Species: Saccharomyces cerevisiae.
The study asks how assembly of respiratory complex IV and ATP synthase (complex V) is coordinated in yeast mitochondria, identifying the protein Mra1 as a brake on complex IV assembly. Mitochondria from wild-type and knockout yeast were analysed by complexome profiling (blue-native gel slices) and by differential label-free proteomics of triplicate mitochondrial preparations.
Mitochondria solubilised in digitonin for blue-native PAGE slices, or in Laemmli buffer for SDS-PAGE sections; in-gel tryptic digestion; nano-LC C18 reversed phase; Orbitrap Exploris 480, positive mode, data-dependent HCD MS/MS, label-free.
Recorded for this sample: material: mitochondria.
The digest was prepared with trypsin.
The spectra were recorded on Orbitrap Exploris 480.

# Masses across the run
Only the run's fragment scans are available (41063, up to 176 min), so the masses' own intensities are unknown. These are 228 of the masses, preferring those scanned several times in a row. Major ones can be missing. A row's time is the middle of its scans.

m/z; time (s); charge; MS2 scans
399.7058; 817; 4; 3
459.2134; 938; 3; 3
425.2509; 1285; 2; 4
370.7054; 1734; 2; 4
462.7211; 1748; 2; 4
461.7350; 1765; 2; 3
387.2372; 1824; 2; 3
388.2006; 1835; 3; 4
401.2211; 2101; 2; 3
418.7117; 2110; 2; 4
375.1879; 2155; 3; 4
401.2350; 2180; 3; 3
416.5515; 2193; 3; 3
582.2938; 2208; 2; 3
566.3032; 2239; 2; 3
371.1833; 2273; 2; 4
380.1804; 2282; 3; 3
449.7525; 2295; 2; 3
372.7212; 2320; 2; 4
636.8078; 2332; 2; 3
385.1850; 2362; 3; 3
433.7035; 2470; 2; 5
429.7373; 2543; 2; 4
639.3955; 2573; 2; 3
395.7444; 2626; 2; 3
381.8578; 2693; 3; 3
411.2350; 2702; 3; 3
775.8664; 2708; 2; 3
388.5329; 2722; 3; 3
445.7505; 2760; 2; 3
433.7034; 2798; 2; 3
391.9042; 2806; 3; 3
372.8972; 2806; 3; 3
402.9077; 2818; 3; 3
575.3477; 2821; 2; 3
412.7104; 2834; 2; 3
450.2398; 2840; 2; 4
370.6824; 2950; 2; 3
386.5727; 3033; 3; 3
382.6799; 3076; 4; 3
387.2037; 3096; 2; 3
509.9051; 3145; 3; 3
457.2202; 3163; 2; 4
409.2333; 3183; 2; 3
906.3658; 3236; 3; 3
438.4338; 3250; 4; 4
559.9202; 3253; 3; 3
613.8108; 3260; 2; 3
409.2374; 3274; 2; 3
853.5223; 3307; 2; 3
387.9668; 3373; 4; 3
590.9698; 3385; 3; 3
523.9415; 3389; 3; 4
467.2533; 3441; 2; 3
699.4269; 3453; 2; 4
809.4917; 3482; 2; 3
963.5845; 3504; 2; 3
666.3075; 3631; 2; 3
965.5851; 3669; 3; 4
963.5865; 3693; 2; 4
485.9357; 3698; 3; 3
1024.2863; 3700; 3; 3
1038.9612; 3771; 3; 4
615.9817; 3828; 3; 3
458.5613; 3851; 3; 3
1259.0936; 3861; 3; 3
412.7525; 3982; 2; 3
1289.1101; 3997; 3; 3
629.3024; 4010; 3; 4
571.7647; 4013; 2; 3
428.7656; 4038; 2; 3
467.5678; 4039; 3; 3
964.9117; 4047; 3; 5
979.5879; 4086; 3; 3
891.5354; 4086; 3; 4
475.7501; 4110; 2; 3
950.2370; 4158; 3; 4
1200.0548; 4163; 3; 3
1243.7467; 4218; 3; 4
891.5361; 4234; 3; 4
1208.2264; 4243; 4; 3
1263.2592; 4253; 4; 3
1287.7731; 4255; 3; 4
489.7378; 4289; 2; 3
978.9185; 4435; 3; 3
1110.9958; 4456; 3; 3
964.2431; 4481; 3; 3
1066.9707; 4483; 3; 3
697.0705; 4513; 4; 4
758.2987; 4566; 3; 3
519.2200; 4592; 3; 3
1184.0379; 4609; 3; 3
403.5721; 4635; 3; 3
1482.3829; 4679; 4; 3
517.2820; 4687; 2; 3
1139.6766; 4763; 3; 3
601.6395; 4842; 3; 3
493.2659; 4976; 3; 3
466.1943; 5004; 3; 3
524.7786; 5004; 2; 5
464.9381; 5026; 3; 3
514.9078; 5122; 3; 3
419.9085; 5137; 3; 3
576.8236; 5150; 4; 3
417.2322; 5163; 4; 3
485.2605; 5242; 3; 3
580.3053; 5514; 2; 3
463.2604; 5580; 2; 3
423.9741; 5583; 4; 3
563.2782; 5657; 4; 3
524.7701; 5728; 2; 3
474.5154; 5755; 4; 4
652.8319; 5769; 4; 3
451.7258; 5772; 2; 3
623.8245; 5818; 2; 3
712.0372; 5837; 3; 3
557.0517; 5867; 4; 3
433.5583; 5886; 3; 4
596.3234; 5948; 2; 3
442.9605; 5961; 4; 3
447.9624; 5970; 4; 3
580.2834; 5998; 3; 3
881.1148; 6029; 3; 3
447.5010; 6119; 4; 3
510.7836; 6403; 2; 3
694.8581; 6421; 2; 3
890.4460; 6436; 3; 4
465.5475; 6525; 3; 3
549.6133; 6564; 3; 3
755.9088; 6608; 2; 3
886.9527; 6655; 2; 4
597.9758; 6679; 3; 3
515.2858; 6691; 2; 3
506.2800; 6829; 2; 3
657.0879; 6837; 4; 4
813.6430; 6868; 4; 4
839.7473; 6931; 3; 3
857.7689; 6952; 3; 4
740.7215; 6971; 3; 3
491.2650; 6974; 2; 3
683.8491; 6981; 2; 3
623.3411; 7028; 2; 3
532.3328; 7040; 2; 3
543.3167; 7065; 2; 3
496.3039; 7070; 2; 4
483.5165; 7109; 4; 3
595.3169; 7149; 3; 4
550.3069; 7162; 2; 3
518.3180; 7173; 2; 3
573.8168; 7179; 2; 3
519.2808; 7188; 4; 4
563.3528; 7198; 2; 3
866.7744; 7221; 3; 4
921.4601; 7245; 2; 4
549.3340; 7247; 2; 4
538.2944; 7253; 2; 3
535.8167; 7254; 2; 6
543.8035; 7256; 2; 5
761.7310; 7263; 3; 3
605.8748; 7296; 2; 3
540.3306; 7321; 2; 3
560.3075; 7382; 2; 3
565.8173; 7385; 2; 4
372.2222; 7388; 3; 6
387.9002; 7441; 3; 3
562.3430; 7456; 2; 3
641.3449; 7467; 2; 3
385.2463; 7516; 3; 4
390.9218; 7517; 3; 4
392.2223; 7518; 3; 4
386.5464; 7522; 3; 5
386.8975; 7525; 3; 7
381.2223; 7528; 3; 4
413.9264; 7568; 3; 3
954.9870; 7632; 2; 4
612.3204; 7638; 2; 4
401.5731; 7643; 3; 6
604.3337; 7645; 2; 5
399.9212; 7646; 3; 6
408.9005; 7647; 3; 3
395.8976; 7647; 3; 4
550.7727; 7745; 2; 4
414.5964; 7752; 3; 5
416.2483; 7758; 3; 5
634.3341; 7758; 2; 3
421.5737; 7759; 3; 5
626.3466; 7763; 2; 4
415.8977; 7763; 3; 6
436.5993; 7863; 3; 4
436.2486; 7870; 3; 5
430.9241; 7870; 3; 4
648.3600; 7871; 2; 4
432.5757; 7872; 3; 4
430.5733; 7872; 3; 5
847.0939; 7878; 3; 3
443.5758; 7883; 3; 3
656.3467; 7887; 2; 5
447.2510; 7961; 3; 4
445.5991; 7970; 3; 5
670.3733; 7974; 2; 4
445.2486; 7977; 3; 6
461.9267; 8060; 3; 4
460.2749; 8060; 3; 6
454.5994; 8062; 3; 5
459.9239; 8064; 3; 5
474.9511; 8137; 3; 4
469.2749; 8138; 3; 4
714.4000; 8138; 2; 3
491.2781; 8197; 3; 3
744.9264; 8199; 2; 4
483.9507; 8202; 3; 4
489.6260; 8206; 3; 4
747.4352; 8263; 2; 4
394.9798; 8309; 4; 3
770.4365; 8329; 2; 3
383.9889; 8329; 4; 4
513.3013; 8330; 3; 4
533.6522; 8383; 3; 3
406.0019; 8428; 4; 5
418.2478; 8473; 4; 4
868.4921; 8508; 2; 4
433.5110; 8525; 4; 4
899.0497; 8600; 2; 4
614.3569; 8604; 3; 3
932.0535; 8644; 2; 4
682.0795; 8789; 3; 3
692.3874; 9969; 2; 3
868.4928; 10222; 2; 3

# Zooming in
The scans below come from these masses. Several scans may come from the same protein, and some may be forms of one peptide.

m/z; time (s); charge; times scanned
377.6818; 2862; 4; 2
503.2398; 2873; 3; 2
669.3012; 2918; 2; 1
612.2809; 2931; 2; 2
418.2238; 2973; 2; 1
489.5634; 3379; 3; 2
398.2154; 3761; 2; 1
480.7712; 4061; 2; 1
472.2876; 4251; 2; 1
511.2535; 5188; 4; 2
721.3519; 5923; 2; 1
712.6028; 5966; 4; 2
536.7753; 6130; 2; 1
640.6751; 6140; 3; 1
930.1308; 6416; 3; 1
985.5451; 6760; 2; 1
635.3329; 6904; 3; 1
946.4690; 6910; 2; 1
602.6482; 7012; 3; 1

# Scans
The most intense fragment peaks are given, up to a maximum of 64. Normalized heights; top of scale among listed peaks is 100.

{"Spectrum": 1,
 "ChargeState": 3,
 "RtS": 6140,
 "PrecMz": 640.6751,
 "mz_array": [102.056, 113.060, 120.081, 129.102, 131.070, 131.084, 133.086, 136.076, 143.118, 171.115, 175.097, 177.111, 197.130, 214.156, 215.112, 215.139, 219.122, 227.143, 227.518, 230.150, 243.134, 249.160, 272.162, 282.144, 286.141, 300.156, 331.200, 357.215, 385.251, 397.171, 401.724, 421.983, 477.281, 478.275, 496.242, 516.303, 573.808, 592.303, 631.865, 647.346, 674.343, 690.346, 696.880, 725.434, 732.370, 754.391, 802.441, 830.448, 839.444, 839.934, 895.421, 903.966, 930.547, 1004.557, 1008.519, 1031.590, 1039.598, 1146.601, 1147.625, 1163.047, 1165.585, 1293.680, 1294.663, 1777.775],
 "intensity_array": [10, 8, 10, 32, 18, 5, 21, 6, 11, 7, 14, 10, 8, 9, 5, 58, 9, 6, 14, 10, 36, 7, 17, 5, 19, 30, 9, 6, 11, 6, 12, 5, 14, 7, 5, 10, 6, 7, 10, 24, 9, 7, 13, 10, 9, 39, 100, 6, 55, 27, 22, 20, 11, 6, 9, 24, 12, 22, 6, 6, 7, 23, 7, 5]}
Putative peptide: LEGIDVFDTKPLDSSRK
Reliability: confident
Also possible: n/a
Source protein: Cytochrome c oxidase subunit 4, mitochondrial (COX4, P04037)
Fragment ions: 102.056 [imm E]; 120.081 [imm F]; 129.102 [y1-H2O+]; 143.118 [int GI-CO]; 171.115 [int GI]; 215.139 [a2+]; 230.150 [int TK]; 243.134 [b2+]; 272.162 [a3+]; 282.144 [b3-H2O+]; 286.141 [int GID]; 300.156 [b3+]; 401.724 [y7++]; 477.281 [y4+]; 516.303 [y9++]; 573.808 [y10++]; 592.303 [y5+]; 647.346 [y11++]; 696.880 [y12++]; 754.391 [y13++]; 802.441 [y7+]; 830.448 [y15-H2O++]; 839.444 [y15++]; 903.966 [y16++]; 930.547 [y8+]; 1031.590 [y9+]; 1146.601 [y10+]; 1293.680 [y11+]

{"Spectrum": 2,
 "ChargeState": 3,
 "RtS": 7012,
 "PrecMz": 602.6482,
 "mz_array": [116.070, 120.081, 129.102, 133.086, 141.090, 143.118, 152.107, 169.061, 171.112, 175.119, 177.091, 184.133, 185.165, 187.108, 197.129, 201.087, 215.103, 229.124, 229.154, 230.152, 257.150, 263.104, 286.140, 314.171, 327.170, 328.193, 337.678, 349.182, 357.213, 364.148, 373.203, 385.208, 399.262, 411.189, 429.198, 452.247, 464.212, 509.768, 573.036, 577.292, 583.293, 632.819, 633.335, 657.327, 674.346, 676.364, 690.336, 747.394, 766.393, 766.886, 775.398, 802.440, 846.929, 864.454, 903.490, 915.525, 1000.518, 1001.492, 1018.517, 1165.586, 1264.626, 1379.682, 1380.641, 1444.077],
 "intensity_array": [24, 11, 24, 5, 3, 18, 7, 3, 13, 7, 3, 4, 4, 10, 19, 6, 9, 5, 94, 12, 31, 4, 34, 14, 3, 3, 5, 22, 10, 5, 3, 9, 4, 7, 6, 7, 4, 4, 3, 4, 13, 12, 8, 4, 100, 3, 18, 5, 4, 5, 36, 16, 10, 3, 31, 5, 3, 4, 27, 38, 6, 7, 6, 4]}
Putative peptide: LE(me)GIDVFDTKPLDSSR
Reliability: probable
Also possible: n/a
Source protein: Cytochrome c oxidase subunit 4, mitochondrial (COX4, P04037)
Fragment ions: 120.081 [imm F]; 143.118 [int GI-CO]; 171.112 [int GI]; 175.119 [y1+]; 187.108 [int DV-CO]; 201.087 [int E(me)G]; 215.103 [int DV]; 229.154 [a2+]; 230.152 [int TK]; 257.150 [b2+]; 263.104 [int FD]; 286.140 [int GID]; 314.171 [b3+]; 337.678 [y6++]; 349.182 [y3+]; 364.148 [int FDT]; 385.208 [int GIDV]; 429.198 [int E(me)GID]; 452.247 [y8++]; 464.212 [y4+]; 509.768 [y9++]; 577.292 [y5+]; 583.293 [y10++]; 657.327 [y6-NH3+]; 674.346 [y6+]; 690.336 [y12++]; 766.393 [y14-H2O++]; 766.886 [y14-NH3++]; 775.398 [y14++]; 802.440 [y7+]; 846.929 [y15++]; 903.490 [y8+]; 1000.518 [y9-H2O+]; 1001.492 [y9-NH3+]; 1018.517 [y9+]; 1165.586 [y10+]; 1379.682 [y12+]

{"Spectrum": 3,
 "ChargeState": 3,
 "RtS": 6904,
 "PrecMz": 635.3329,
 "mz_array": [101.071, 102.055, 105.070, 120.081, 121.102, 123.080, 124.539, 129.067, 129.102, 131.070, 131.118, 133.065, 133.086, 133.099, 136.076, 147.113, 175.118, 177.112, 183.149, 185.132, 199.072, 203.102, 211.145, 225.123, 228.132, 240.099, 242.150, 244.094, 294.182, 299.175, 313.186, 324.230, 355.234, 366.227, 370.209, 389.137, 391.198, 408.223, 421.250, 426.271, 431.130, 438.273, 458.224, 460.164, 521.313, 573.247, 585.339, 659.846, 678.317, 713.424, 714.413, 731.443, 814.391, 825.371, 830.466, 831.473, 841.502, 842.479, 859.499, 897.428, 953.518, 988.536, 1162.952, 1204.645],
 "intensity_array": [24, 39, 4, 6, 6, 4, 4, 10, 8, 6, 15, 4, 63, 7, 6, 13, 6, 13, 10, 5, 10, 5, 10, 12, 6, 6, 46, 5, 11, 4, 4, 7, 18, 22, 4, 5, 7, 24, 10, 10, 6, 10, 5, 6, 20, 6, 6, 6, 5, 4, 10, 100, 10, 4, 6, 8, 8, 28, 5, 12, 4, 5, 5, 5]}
Putative peptide: IQLAGSEDTEQPLLNFK selected as M+1
Reliability: confident
Also possible: n/a
Source protein: Phosphatidylserine decarboxylase proenzyme 1, mitochondrial (PSD1, P39006)
Fragment ions: 101.071 [imm Q]; 102.055 [imm E]; 120.081 [imm F]; 129.067 [int AG]; 129.102 [y1-H2O+]; 147.113 [y1+]; 183.149 [int PL-CO]; 211.145 [int PL]; 225.123 [b2-NH3+]; 228.132 [int LN]; 242.150 [b2+]; 294.182 [y2+]; 313.186 [int QLA]; 324.230 [int PLL]; 355.234 [b3+]; 366.227 [y6++]; 370.209 [int QLAG]; 391.198 [y3-NH3+]; 408.223 [y3+]; 426.271 [b4+]; 438.273 [int PLLN]; 521.313 [y4+]; 585.339 [int PLLNF]; 714.413 [y6-NH3+]; 731.443 [y6+]; 814.391 [b8+]; 842.479 [y7-NH3+]; 859.499 [y7+]; 897.428 [b9-H2O+]; 988.536 [y8+]

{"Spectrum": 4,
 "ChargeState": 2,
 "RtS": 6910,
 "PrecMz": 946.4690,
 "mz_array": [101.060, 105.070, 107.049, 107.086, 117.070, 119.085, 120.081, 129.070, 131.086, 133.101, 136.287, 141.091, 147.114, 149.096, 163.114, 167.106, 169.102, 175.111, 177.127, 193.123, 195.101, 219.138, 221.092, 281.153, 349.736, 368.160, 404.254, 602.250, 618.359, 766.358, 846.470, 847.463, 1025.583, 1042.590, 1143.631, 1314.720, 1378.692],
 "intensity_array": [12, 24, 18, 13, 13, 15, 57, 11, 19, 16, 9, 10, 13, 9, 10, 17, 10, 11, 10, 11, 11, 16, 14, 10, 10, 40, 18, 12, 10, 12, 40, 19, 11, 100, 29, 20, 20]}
Putative peptide: YGFFSM(ox)TPVGATNVGSIK
Reliability: probable
Also possible: n/a
Source protein: Phosphatidylserine decarboxylase proenzyme 1, mitochondrial (PSD1, P39006)
Fragment ions: 120.081 [imm F]; 147.114 [y1+]; 221.092 [b2+]; 368.160 [b3+]; 404.254 [y4+]; 602.250 [b5+]; 846.470 [y9+]; 1025.583 [y11-NH3+]; 1042.590 [y11+]; 1143.631 [y12+]

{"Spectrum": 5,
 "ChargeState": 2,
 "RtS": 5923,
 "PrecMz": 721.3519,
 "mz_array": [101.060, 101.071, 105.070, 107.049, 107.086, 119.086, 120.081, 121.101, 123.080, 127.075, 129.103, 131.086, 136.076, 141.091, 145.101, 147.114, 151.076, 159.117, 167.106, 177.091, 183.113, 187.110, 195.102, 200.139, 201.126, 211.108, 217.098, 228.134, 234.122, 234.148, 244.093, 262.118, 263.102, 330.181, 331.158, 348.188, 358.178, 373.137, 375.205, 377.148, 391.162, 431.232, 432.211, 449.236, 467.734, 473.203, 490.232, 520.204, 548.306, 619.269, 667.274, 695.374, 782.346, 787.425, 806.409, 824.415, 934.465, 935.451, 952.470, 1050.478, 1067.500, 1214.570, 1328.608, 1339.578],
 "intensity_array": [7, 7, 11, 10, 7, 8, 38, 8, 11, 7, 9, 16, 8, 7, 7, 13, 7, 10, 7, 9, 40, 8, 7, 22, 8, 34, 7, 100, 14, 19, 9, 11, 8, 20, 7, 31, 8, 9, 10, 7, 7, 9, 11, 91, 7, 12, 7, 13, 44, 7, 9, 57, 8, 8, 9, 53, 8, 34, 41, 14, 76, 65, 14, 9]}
Putative peptide: LNFDQEFVTNSK
Reliability: confident
Also possible: n/a
Source protein: Phosphatidylserine decarboxylase proenzyme 1, mitochondrial (PSD1, P39006)
Fragment ions: 101.071 [imm Q]; 120.081 [imm F]; 129.103 [y1-H2O+]; 147.114 [y1+]; 183.113 [int VT-H2O]; 200.139 [a2+]; 201.126 [int VT]; 211.108 [b2-NH3+]; 228.134 [b2+]; 234.122 [int NF-CO]; 234.148 [y2+]; 244.093 [int DQ]; 262.118 [int NF]; 263.102 [int FD]; 330.181 [y3-H2O+]; 331.158 [y3-NH3+]; 348.188 [y3+]; 358.178 [b3-NH3+]; 373.137 [int DQE]; 375.205 [b3+]; 377.148 [int NFD]; 391.162 [int FDQ]; 431.232 [y4-H2O+]; 432.211 [y4-NH3+]; 449.236 [y4+]; 467.734 [y8-H2O++]; 473.203 [b4-NH3+]; 490.232 [b4+]; 520.204 [int FDQE]; 548.306 [y5+]; 695.374 [y6+]; 806.409 [y7-H2O+]; 824.415 [y7+]; 934.465 [y8-H2O+]; 935.451 [y8-NH3+]; 952.470 [y8+]; 1050.478 [y9-NH3+]; 1067.500 [y9+]; 1214.570 [y10+]; 1328.608 [y11+]

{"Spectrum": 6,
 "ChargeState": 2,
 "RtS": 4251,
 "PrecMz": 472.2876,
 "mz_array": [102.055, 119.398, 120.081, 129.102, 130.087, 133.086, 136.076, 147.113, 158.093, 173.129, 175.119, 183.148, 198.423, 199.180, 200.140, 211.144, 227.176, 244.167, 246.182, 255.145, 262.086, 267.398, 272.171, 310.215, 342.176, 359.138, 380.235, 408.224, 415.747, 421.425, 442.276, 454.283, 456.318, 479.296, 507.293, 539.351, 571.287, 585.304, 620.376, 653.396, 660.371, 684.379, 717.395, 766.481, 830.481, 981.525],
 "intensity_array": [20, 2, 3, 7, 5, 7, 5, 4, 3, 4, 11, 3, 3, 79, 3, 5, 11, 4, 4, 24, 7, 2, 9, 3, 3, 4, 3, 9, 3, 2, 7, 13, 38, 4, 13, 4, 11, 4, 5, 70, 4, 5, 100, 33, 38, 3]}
Putative peptide: ILGGM(ox)PLVK
Reliability: confident
Also possible: n/a
Source protein: Phosphatidylserine decarboxylase proenzyme 1, mitochondrial (PSD1, P39006)
Fragment ions: 129.102 [y1-H2O+]; 130.087 [y1-NH3+]; 147.113 [y1+]; 183.148 [int PL-CO]; 199.180 [a2+]; 211.144 [int PL]; 227.176 [b2+]; 246.182 [y2+]; 262.086 [int GGM(ox)]; 310.215 [int PLV]; 359.138 [int GGM(ox)P]; 415.747 [y8++]; 456.318 [y4+]; 585.304 [b6+]; 653.396 [y7-CH4SO+]; 660.371 [y6+]; 717.395 [y7+]; 766.481 [y8-CH4SO+]; 830.481 [y8+]

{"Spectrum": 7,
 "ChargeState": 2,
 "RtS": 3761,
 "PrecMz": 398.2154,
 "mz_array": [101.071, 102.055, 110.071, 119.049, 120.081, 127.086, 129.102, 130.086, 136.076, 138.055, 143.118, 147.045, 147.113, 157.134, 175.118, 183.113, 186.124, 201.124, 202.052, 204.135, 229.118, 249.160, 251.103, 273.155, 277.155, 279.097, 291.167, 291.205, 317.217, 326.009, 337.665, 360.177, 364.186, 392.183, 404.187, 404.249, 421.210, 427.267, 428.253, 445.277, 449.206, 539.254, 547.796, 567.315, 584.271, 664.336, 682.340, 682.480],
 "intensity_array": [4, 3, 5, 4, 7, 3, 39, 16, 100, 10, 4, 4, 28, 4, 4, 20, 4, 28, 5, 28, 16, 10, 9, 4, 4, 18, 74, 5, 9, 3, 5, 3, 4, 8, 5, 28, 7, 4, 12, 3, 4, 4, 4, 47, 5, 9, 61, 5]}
Putative peptide: LDYLSGK
Reliability: confident
Also possible: n/a
Source protein: Mitochondrial escape protein 2 (YME2, P32843)
Fragment ions: 129.102 [y1-H2O+]; 130.086 [y1-NH3+]; 136.076 [imm Y]; 147.113 [y1+]; 186.124 [y2-H2O+]; 201.124 [a2+]; 204.135 [y2+]; 229.118 [b2+]; 249.160 [int YL-CO]; 251.103 [int DY-CO]; 273.155 [y3-H2O+]; 277.155 [int YL]; 279.097 [int DY]; 291.167 [y3+]; 364.186 [a3+]; 392.183 [b3+]; 404.249 [y4+]; 421.210 [int YLSG]; 567.315 [y5+]; 664.336 [y6-H2O+]; 682.340 [y6+]

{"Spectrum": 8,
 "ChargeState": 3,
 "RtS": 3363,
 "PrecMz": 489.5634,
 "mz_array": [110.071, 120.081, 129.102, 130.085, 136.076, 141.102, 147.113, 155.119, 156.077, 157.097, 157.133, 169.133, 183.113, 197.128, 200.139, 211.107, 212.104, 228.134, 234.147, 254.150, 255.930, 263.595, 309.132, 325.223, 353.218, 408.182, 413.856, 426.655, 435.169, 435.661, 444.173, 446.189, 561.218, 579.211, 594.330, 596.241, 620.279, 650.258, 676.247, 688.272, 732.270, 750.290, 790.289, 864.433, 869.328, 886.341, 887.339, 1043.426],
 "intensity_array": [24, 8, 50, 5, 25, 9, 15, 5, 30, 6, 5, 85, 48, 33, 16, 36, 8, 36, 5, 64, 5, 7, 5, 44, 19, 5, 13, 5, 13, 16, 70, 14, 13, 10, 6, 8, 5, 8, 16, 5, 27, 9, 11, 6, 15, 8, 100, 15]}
Putative peptide: LNPVGVPNDDHH(ox)H
Reliability: likely
Also possible: n/a
Source protein: Cytochrome c oxidase subunit 4, mitochondrial (COX4, P04037), if the peptide is right
Fragment ions: 110.071 [imm H]; 129.102 [int VG-CO]; 156.077 [y1+]; 157.097 [int VG]; 169.133 [int PV-CO]; 197.128 [int PV]; 200.139 [a2+]; 211.107 [b2-NH3+]; 212.104 [int NP]; 228.134 [b2+]; 254.150 [int PVG]; 309.132 [y2+]; 353.218 [int PVGV]; 413.856 [y11+++]; 435.169 [y7-H2O++]; 435.661 [y7-NH3++]; 444.173 [y7++]; 446.189 [y3+]; 561.218 [y4+]; 620.279 [y11++]; 676.247 [y5+]; 732.270 [int PNDDHH(ox)]; 790.289 [y6+]; 869.328 [y7-H2O+]; 887.339 [y7+]; 1043.426 [y9+]

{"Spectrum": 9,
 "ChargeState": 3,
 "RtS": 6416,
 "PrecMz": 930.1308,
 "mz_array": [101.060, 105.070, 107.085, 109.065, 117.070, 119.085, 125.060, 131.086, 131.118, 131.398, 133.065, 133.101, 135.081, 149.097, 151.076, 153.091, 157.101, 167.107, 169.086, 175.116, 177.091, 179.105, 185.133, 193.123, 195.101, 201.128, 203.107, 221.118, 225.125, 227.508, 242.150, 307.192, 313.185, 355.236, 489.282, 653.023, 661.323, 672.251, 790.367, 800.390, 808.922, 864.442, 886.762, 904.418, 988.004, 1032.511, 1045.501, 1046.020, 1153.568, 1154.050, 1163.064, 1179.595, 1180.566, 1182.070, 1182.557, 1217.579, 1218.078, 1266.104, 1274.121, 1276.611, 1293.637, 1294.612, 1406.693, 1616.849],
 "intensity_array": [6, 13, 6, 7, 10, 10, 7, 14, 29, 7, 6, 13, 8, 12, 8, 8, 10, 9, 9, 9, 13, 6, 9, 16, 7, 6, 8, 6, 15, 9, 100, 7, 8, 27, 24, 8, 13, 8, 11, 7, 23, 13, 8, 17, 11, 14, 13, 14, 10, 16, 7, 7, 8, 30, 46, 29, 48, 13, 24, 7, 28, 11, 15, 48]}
Putative peptide: IQLAGSEDTEQPLLNFKNEGDQSVR
Reliability: confident
Also possible: n/a
Source protein: Phosphatidylserine decarboxylase proenzyme 1, mitochondrial (PSD1, P39006)
Fragment ions: 175.116 [y1+]; 225.125 [b2-NH3+]; 242.150 [b2+]; 355.236 [b3+]; 489.282 [y4+]; 661.323 [y6+]; 790.367 [y7+]; 808.922 [y14++]; 864.442 [y15-NH3++]; 904.418 [y8+]; 988.004 [y17++]; 1032.511 [y9+]; 1045.501 [y18++]; 1153.568 [y20++]; 1179.595 [y10+]; 1182.070 [y21++]; 1217.579 [y22++]; 1218.078 [y22++ isotope]; 1274.121 [y23++]; 1276.611 [y11-NH3+]; 1293.637 [y11+]; 1406.693 [y12+]; 1616.849 [y14+]

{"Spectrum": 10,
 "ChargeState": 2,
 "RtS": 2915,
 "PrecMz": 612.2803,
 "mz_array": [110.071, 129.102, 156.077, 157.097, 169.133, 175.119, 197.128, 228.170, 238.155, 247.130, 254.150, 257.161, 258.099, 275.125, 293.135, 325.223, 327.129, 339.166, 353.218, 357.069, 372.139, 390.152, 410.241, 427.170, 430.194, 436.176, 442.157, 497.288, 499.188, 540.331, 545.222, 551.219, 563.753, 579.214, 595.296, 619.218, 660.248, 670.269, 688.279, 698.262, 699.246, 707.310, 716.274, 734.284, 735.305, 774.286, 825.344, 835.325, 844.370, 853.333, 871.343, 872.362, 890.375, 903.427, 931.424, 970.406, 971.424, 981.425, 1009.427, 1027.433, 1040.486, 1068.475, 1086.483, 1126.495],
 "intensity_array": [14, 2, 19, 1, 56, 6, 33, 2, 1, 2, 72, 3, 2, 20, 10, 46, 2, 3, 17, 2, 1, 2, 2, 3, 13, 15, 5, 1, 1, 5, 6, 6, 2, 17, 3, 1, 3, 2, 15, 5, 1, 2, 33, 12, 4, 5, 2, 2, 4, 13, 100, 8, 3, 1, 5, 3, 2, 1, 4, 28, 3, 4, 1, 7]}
Putative peptide: PVGVPNDDHHH
Reliability: confident
Also possible: n/a
Source protein: Cytochrome c oxidase subunit 4, mitochondrial (COX4, P04037)
Fragment ions: 110.071 [imm H]; 129.102 [int VG-CO]; 156.077 [y1+]; 157.097 [int VG]; 169.133 [a2+]; 197.128 [b2+]; 254.150 [b3+]; 275.125 [y2-H2O+]; 293.135 [y2+]; 325.223 [a4+]; 327.129 [int PND]; 353.218 [b4+]; 390.152 [int DHH]; 427.170 [y7-H2O++]; 430.194 [y3+]; 436.176 [y7++]; 442.157 [int PNDD]; 545.222 [y4+]; 563.753 [y10++]; 579.214 [int PNDDH]; 660.248 [y5+]; 716.274 [int PNDDHH]; 774.286 [y6+]; 853.333 [y7-H2O+]; 871.343 [y7+]; 903.427 [a9+]; 931.424 [b9+]; 970.406 [y8+]; 1009.427 [y9-H2O+]; 1027.433 [y9+]; 1040.486 [a10+]; 1068.475 [b10+]; 1126.495 [y10+]

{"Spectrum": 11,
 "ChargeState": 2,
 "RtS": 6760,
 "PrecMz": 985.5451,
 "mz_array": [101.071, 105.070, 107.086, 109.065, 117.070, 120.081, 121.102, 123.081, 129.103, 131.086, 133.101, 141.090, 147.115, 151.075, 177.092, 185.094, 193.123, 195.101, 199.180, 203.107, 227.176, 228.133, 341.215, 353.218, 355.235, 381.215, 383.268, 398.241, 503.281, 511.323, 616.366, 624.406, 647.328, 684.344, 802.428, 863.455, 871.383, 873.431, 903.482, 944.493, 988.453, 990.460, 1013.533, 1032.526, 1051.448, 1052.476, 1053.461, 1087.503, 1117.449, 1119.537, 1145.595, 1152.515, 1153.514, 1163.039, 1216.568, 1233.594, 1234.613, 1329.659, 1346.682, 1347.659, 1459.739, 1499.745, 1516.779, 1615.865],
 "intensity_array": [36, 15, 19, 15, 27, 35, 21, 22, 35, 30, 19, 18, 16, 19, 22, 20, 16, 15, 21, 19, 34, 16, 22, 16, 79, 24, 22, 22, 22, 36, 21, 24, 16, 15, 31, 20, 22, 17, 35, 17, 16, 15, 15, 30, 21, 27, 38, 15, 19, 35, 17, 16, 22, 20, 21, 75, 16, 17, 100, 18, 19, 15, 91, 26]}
Putative peptide: ILQVGIINSETGEIEQVK
Reliability: confident
Also possible: n/a
Source protein: Phosphatidylserine decarboxylase proenzyme 1, mitochondrial (PSD1, P39006)
Fragment ions: 101.071 [imm Q]; 129.103 [y1-H2O+]; 147.115 [y1+]; 199.180 [a2+]; 227.176 [b2+]; 228.133 [int QV]; 341.215 [int LQV]; 355.235 [b3+]; 383.268 [int VGII]; 398.241 [int LQVG]; 503.281 [y4+]; 511.323 [b5+]; 616.366 [y5+]; 624.406 [b6+]; 802.428 [y7+]; 863.455 [y16-H2O++]; 903.482 [y8+]; 1032.526 [y9+]; 1119.537 [y10+]; 1216.568 [y11-NH3+]; 1233.594 [y11+]; 1329.659 [y12-NH3+]; 1346.682 [y12+]; 1459.739 [y13+]; 1499.745 [y14-NH3+]; 1516.779 [y14+]; 1615.865 [y15+]

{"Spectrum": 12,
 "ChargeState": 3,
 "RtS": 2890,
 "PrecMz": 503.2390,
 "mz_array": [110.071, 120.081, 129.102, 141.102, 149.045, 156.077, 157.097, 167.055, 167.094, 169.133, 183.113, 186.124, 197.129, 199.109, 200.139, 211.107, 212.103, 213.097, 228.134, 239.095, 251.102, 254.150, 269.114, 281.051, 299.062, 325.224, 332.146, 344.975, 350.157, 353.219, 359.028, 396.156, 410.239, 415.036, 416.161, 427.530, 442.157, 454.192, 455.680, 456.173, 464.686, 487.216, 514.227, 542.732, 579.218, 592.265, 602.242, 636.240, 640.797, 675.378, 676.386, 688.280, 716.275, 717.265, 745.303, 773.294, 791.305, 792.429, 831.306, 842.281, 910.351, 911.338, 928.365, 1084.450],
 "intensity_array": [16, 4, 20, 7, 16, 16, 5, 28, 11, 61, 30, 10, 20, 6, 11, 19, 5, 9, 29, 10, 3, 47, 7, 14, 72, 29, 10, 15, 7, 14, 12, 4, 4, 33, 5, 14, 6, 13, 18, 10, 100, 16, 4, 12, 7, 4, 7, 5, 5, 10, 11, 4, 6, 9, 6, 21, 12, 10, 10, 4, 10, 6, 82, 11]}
Putative peptide: LNPVGVPNDDHH(cam)H
Reliability: possible
Also possible: LNPVGVPNDDHHH(cam), unlikely
Source protein: Cytochrome c oxidase subunit 4, mitochondrial (COX4, P04037), if the peptide is right
Fragment ions (best match): 110.071 [imm H]; 156.077 [y1+]; 200.139 [a2+]; 211.107 [b2-NH3+]; 228.134 [b2+]; 254.150 [int PVG]; 332.146 [y2-H2O+]; 350.157 [y2+]; 353.219 [int PVGV]; 416.161 [y6++]; 427.530 [y11+++]; 442.157 [int PNDD]; 455.680 [y7-H2O++]; 456.173 [y7-NH3++]; 464.686 [y7++]; 487.216 [y3+]; 514.227 [y8++]; 542.732 [y9++]; 579.218 [int PNDDH]; 592.265 [y10++]; 602.242 [y4+]; 640.797 [y11++]; 717.265 [y5+]; 773.294 [int PNDDHH(cam)]; 831.306 [y6+]; 910.351 [y7-H2O+]; 911.338 [y7-NH3+]; 928.365 [y7+]; 1084.450 [y9+]

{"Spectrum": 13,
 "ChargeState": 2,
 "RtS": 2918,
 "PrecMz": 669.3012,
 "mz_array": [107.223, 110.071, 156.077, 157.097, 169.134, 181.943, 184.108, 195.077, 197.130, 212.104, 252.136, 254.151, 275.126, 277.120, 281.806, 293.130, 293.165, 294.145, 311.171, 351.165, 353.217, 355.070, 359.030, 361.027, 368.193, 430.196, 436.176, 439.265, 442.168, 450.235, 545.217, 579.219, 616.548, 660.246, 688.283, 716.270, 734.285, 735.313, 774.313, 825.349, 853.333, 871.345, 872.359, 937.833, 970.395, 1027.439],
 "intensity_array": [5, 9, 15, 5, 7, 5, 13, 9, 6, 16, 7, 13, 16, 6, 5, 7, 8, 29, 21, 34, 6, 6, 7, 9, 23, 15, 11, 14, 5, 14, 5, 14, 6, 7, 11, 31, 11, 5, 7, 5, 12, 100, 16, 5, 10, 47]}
Relative to scan 10, the neutral mass is about 114.04 Da heavier. Recurring here: scan 10's y1+, y3+, y4+, y5+, y7+, y7++ and y9+. Moved by the same mass: scan 10's b2+ to 311.171 (b3+ here), b3+ to 368.193 (b4+ here).
Putative peptide: NPVGVPNDDHHH
Reliability: confident
Also possible: n/a
Source protein: Cytochrome c oxidase subunit 4, mitochondrial (COX4, P04037)
Fragment ions: 110.071 [imm H]; 156.077 [y1+]; 157.097 [int VG]; 169.134 [int PV-CO]; 184.108 [a2+]; 195.077 [b2-NH3+]; 197.130 [int PV]; 212.104 [b2+]; 254.151 [int PVG]; 275.126 [y2-H2O+]; 294.145 [b3-NH3+]; 311.171 [b3+]; 351.165 [b4-NH3+]; 353.217 [int PVGV]; 368.193 [b4+]; 430.196 [y3+]; 436.176 [y7++]; 450.235 [b5-NH3+]; 545.217 [y4+]; 579.219 [int PNDDH]; 660.246 [y5+]; 716.270 [int PNDDHH]; 853.333 [y7-H2O+]; 871.345 [y7+]; 1027.439 [y9+]

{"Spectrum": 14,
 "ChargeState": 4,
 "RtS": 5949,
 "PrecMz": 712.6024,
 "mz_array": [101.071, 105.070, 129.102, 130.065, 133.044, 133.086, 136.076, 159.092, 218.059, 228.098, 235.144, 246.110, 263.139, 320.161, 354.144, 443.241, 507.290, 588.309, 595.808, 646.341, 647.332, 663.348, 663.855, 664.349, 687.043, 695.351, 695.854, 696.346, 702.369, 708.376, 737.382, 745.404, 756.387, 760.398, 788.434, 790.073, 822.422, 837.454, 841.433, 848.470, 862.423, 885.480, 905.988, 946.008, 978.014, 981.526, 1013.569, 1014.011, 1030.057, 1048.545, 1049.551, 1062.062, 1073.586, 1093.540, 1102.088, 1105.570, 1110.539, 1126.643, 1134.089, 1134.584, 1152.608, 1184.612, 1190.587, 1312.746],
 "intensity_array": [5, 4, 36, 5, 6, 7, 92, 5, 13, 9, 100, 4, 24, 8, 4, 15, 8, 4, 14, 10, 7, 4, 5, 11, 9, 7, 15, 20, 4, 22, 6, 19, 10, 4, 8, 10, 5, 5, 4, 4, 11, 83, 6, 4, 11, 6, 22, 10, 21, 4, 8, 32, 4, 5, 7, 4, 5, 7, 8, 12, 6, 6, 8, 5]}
Putative peptide: YVGC(cam)TGSPAGSHTIM(ox)WLKPTVNEVAR
Reliability: confident
Also possible: n/a
Source protein: Cytochrome c oxidase subunit 4, mitochondrial (COX4, P04037)
Fragment ions: 133.044 [imm C(cam)]; 136.076 [imm Y]; 159.092 [imm W]; 218.059 [int GC(cam)]; 228.098 [int TGS-H2O]; 235.144 [a2+]; 246.110 [int TGS]; 263.139 [b2+]; 320.161 [b3+]; 443.241 [y8++]; 507.290 [y9++]; 588.309 [y5+]; 708.376 [y19+++]; 737.382 [y20+++]; 756.387 [y21+++]; 788.434 [y7+]; 790.073 [y22+++]; 837.454 [y14++]; 862.423 [y24+++]; 885.480 [y8+]; 905.988 [y15++]; 946.008 [y17-CH4SO++]; 978.014 [y17++]; 1013.569 [y9+]; 1030.057 [y19-CH4SO++]; 1062.062 [y19++]; 1102.088 [y21-CH4SO++]; 1105.570 [y20++]; 1126.643 [y10+]; 1134.089 [y21++]; 1134.584 [y21++ isotope]; 1152.608 [y22-CH4SO++]; 1184.612 [y22++]; 1312.746 [y11+]

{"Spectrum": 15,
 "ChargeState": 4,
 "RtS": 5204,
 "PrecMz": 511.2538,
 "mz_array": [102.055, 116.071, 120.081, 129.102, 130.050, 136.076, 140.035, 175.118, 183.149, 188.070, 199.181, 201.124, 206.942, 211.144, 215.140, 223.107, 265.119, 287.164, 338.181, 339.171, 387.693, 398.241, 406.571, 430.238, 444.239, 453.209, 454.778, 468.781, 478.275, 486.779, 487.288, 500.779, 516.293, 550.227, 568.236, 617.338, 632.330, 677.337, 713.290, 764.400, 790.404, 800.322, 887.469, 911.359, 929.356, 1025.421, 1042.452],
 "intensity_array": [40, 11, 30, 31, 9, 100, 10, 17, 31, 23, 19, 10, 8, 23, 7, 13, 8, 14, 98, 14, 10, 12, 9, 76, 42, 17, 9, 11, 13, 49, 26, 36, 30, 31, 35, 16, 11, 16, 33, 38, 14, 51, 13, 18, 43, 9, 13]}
Putative peptide: KGTM(ox)KDPIIIESYD(-h2o)DYR
Reliability: likely
Also possible: n/a
Source protein: Cytochrome c oxidase subunit 4, mitochondrial (COX4, P04037), if the peptide is right
Fragment ions: 102.055 [imm E]; 136.076 [imm Y]; 175.118 [y1+]; 183.149 [int PI-CO]; 211.144 [int PI]; 338.181 [y2+]; 339.171 [b6++]; 387.693 [b7++]; 444.239 [b8++]; 453.209 [y3+]; 500.779 [b9++]; 550.227 [y4+]; 677.337 [b6+]; 713.290 [y5+]; 800.322 [y6+]; 887.469 [b8+]; 911.359 [y7-H2O+]; 929.356 [y7+]; 1025.421 [y8-NH3+]; 1042.452 [y8+]

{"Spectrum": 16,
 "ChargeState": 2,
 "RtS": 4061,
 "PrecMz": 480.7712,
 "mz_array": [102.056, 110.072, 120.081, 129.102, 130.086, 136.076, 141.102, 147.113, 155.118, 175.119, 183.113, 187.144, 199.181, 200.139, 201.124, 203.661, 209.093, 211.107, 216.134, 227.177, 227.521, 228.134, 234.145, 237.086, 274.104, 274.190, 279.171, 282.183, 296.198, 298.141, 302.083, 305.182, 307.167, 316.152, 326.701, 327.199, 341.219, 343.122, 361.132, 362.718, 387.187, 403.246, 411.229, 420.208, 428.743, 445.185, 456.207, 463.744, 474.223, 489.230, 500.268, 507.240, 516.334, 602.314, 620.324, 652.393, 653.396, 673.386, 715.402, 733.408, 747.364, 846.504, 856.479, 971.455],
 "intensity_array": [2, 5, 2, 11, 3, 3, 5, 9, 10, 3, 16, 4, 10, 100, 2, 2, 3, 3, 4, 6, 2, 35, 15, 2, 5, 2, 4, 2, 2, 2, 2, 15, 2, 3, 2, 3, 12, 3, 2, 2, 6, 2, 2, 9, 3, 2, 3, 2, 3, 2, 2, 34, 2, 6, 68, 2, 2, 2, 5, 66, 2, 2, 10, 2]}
Putative peptide: NLILSDASK
Reliability: confident
Also possible: n/a
Source protein: Mitochondrial escape protein 2 (YME2, P32843)
Fragment ions: 129.102 [y1-H2O+]; 130.086 [y1-NH3+]; 147.113 [y1+]; 183.113 [int LS-H2O]; 199.181 [int LI-CO]; 200.139 [a2+]; 201.124 [int LS]; 211.107 [b2-NH3+]; 216.134 [y2-H2O+]; 227.177 [int LI]; 228.134 [b2+]; 234.145 [y2+]; 274.104 [int SDA]; 298.141 [int LSD-H2O]; 305.182 [y3+]; 316.152 [int LSD]; 341.219 [b3+]; 361.132 [int SDAS]; 387.187 [int LSDA]; 420.208 [y4+]; 489.230 [y5-H2O+]; 507.240 [y5+]; 602.314 [y6-H2O+]; 620.324 [y6+]; 715.402 [y7-H2O+]; 733.408 [y7+]

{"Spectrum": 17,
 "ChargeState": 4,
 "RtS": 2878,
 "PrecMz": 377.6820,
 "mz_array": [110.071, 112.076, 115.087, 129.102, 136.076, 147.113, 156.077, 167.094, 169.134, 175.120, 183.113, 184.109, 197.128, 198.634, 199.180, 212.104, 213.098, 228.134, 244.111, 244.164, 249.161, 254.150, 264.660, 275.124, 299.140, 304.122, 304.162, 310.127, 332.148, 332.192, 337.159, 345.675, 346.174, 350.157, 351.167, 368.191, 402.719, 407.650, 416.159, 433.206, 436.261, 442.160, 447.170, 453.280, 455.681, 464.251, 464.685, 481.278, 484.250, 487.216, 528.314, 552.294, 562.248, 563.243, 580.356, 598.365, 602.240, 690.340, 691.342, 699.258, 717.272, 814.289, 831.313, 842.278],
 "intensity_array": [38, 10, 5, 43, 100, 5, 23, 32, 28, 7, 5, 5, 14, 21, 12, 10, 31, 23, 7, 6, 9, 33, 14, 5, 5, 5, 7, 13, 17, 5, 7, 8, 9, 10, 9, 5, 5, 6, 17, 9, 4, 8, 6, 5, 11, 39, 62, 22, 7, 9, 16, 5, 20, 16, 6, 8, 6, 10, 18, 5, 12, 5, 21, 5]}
Putative peptide: LNPVGVPNDDHHH(cam)
Reliability: possible
Also possible: LNPVGVPNDDHH(cam)H, unlikely
Source protein: Cytochrome c oxidase subunit 4, mitochondrial (COX4, P04037), if the peptide is right
Fragment ions (best match): 110.071 [imm H]; 213.098 [y1+]; 228.134 [b2+]; 244.111 [y3++]; 254.150 [int PVG]; 310.127 [y7+++]; 332.148 [y2-H2O+]; 350.157 [y2+]; 368.191 [int NPVG]; 407.650 [y6-NH3++]; 416.159 [y6++]; 442.160 [int PNDD]; 453.280 [a5+]; 455.681 [y7-H2O++]; 464.251 [b5-NH3+]; 464.685 [y7++]; 481.278 [b5+]; 487.216 [y3+]; 602.240 [y4+]; 699.258 [y5-H2O+]; 717.272 [y5+]; 814.289 [y6-NH3+]; 831.313 [y6+]

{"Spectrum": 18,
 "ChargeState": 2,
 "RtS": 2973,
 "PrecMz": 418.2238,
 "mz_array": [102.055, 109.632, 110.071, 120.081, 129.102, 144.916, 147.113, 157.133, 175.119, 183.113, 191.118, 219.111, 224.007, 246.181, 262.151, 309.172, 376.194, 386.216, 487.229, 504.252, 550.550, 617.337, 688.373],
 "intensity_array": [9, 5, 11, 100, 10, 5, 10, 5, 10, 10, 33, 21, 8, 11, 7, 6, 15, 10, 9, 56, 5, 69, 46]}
Putative peptide: FAIQNSR
Reliability: confident
Also possible: n/a
Source protein: Uncharacterized protein YLR283W, mitochondrial (YLR283W, Q05867)
Fragment ions: 120.081 [imm F]; 175.119 [y1+]; 191.118 [a2+]; 219.111 [b2+]; 262.151 [y2+]; 309.172 [y5++]; 376.194 [y3+]; 487.229 [y4-NH3+]; 504.252 [y4+]; 617.337 [y5+]; 688.373 [y6+]

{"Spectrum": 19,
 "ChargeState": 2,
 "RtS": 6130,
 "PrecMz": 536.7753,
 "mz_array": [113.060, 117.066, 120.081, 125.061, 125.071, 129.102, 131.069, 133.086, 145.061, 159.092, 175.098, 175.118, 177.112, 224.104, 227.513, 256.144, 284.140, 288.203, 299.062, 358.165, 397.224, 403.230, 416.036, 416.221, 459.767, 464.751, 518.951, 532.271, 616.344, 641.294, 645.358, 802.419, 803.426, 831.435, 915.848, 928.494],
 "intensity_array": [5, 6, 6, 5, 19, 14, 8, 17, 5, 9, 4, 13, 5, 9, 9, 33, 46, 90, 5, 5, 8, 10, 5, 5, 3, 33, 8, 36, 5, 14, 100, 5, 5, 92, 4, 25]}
Putative peptide: GSPWIEDLR
Reliability: confident
Also possible: n/a
Source protein: Mitochondrial escape protein 2 (YME2, P32843)
Fragment ions: 117.066 [a2+]; 145.061 [b2+]; 159.092 [imm W]; 175.118 [y1+]; 224.104 [b3-H2O+]; 256.144 [int PW-CO]; 284.140 [int PW]; 288.203 [y2+]; 397.224 [int PWI]; 403.230 [y3+]; 416.221 [y6++]; 464.751 [y7++]; 532.271 [y4+]; 641.294 [int PWIED]; 645.358 [y5+]; 831.435 [y6+]; 928.494 [y7+]

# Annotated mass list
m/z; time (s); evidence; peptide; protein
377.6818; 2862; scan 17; LNPVGVPNDDHHH(cam) (only a guess); COX4, if the peptide is right
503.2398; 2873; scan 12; LNPVGVPNDDHH(cam)H (only a guess); COX4, if the peptide is right
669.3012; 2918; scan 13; NPVGVPNDDHHH; COX4
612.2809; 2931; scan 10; PVGVPNDDHHH; COX4
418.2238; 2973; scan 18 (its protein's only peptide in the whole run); FAIQNSR; YLR283W (rests on one peptide)
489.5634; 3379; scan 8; LNPVGVPNDDHH(ox)H (uncertain); COX4, if the peptide is right
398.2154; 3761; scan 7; LDYLSGK; YME2
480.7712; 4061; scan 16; NLILSDASK; YME2
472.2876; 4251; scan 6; ILGGM(ox)PLVK; PSD1
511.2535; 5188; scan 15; KGTM(ox)KDPIIIESYD(-h2o)DYR (uncertain); COX4, if the peptide is right
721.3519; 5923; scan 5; LNFDQEFVTNSK; PSD1
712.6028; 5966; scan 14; YVGC(cam)TGSPAGSHTIM(ox)WLKPTVNEVAR; COX4
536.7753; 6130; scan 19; GSPWIEDLR; YME2
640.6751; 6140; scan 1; LEGIDVFDTKPLDSSRK; COX4
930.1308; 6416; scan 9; IQLAGSEDTEQPLLNFKNEGDQSVR; PSD1
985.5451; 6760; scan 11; ILQVGIINSETGEIEQVK; PSD1
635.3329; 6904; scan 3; IQLAGSEDTEQPLLNFK selected as M+1; PSD1
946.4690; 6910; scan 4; YGFFSM(ox)TPVGATNVGSIK; PSD1
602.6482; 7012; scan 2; LE(me)GIDVFDTKPLDSSR; COX4

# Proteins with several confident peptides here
- Scans 1, 2, 10, 13 and 14: 5 peptides of Cytochrome c oxidase subunit 4, mitochondrial (COX4, P04037). These scans cover residues 75-91, 108-133 and 144-155 of its 155 residues. Scans 8, 12, 15 and 17 may belong here too.
- Scans 3, 4, 5, 6, 9 and 11: 6 peptides of Phosphatidylserine decarboxylase proenzyme 1, mitochondrial (PSD1, P39006). These scans cover residues 213-230, 273-297, 394-423 and 444-452 of its 500 residues.
- Scans 7, 16 and 19: 3 peptides of Mitochondrial escape protein 2 (YME2, P32843). These scans cover residues 185-193, 577-585 and 824-830 of its 850 residues.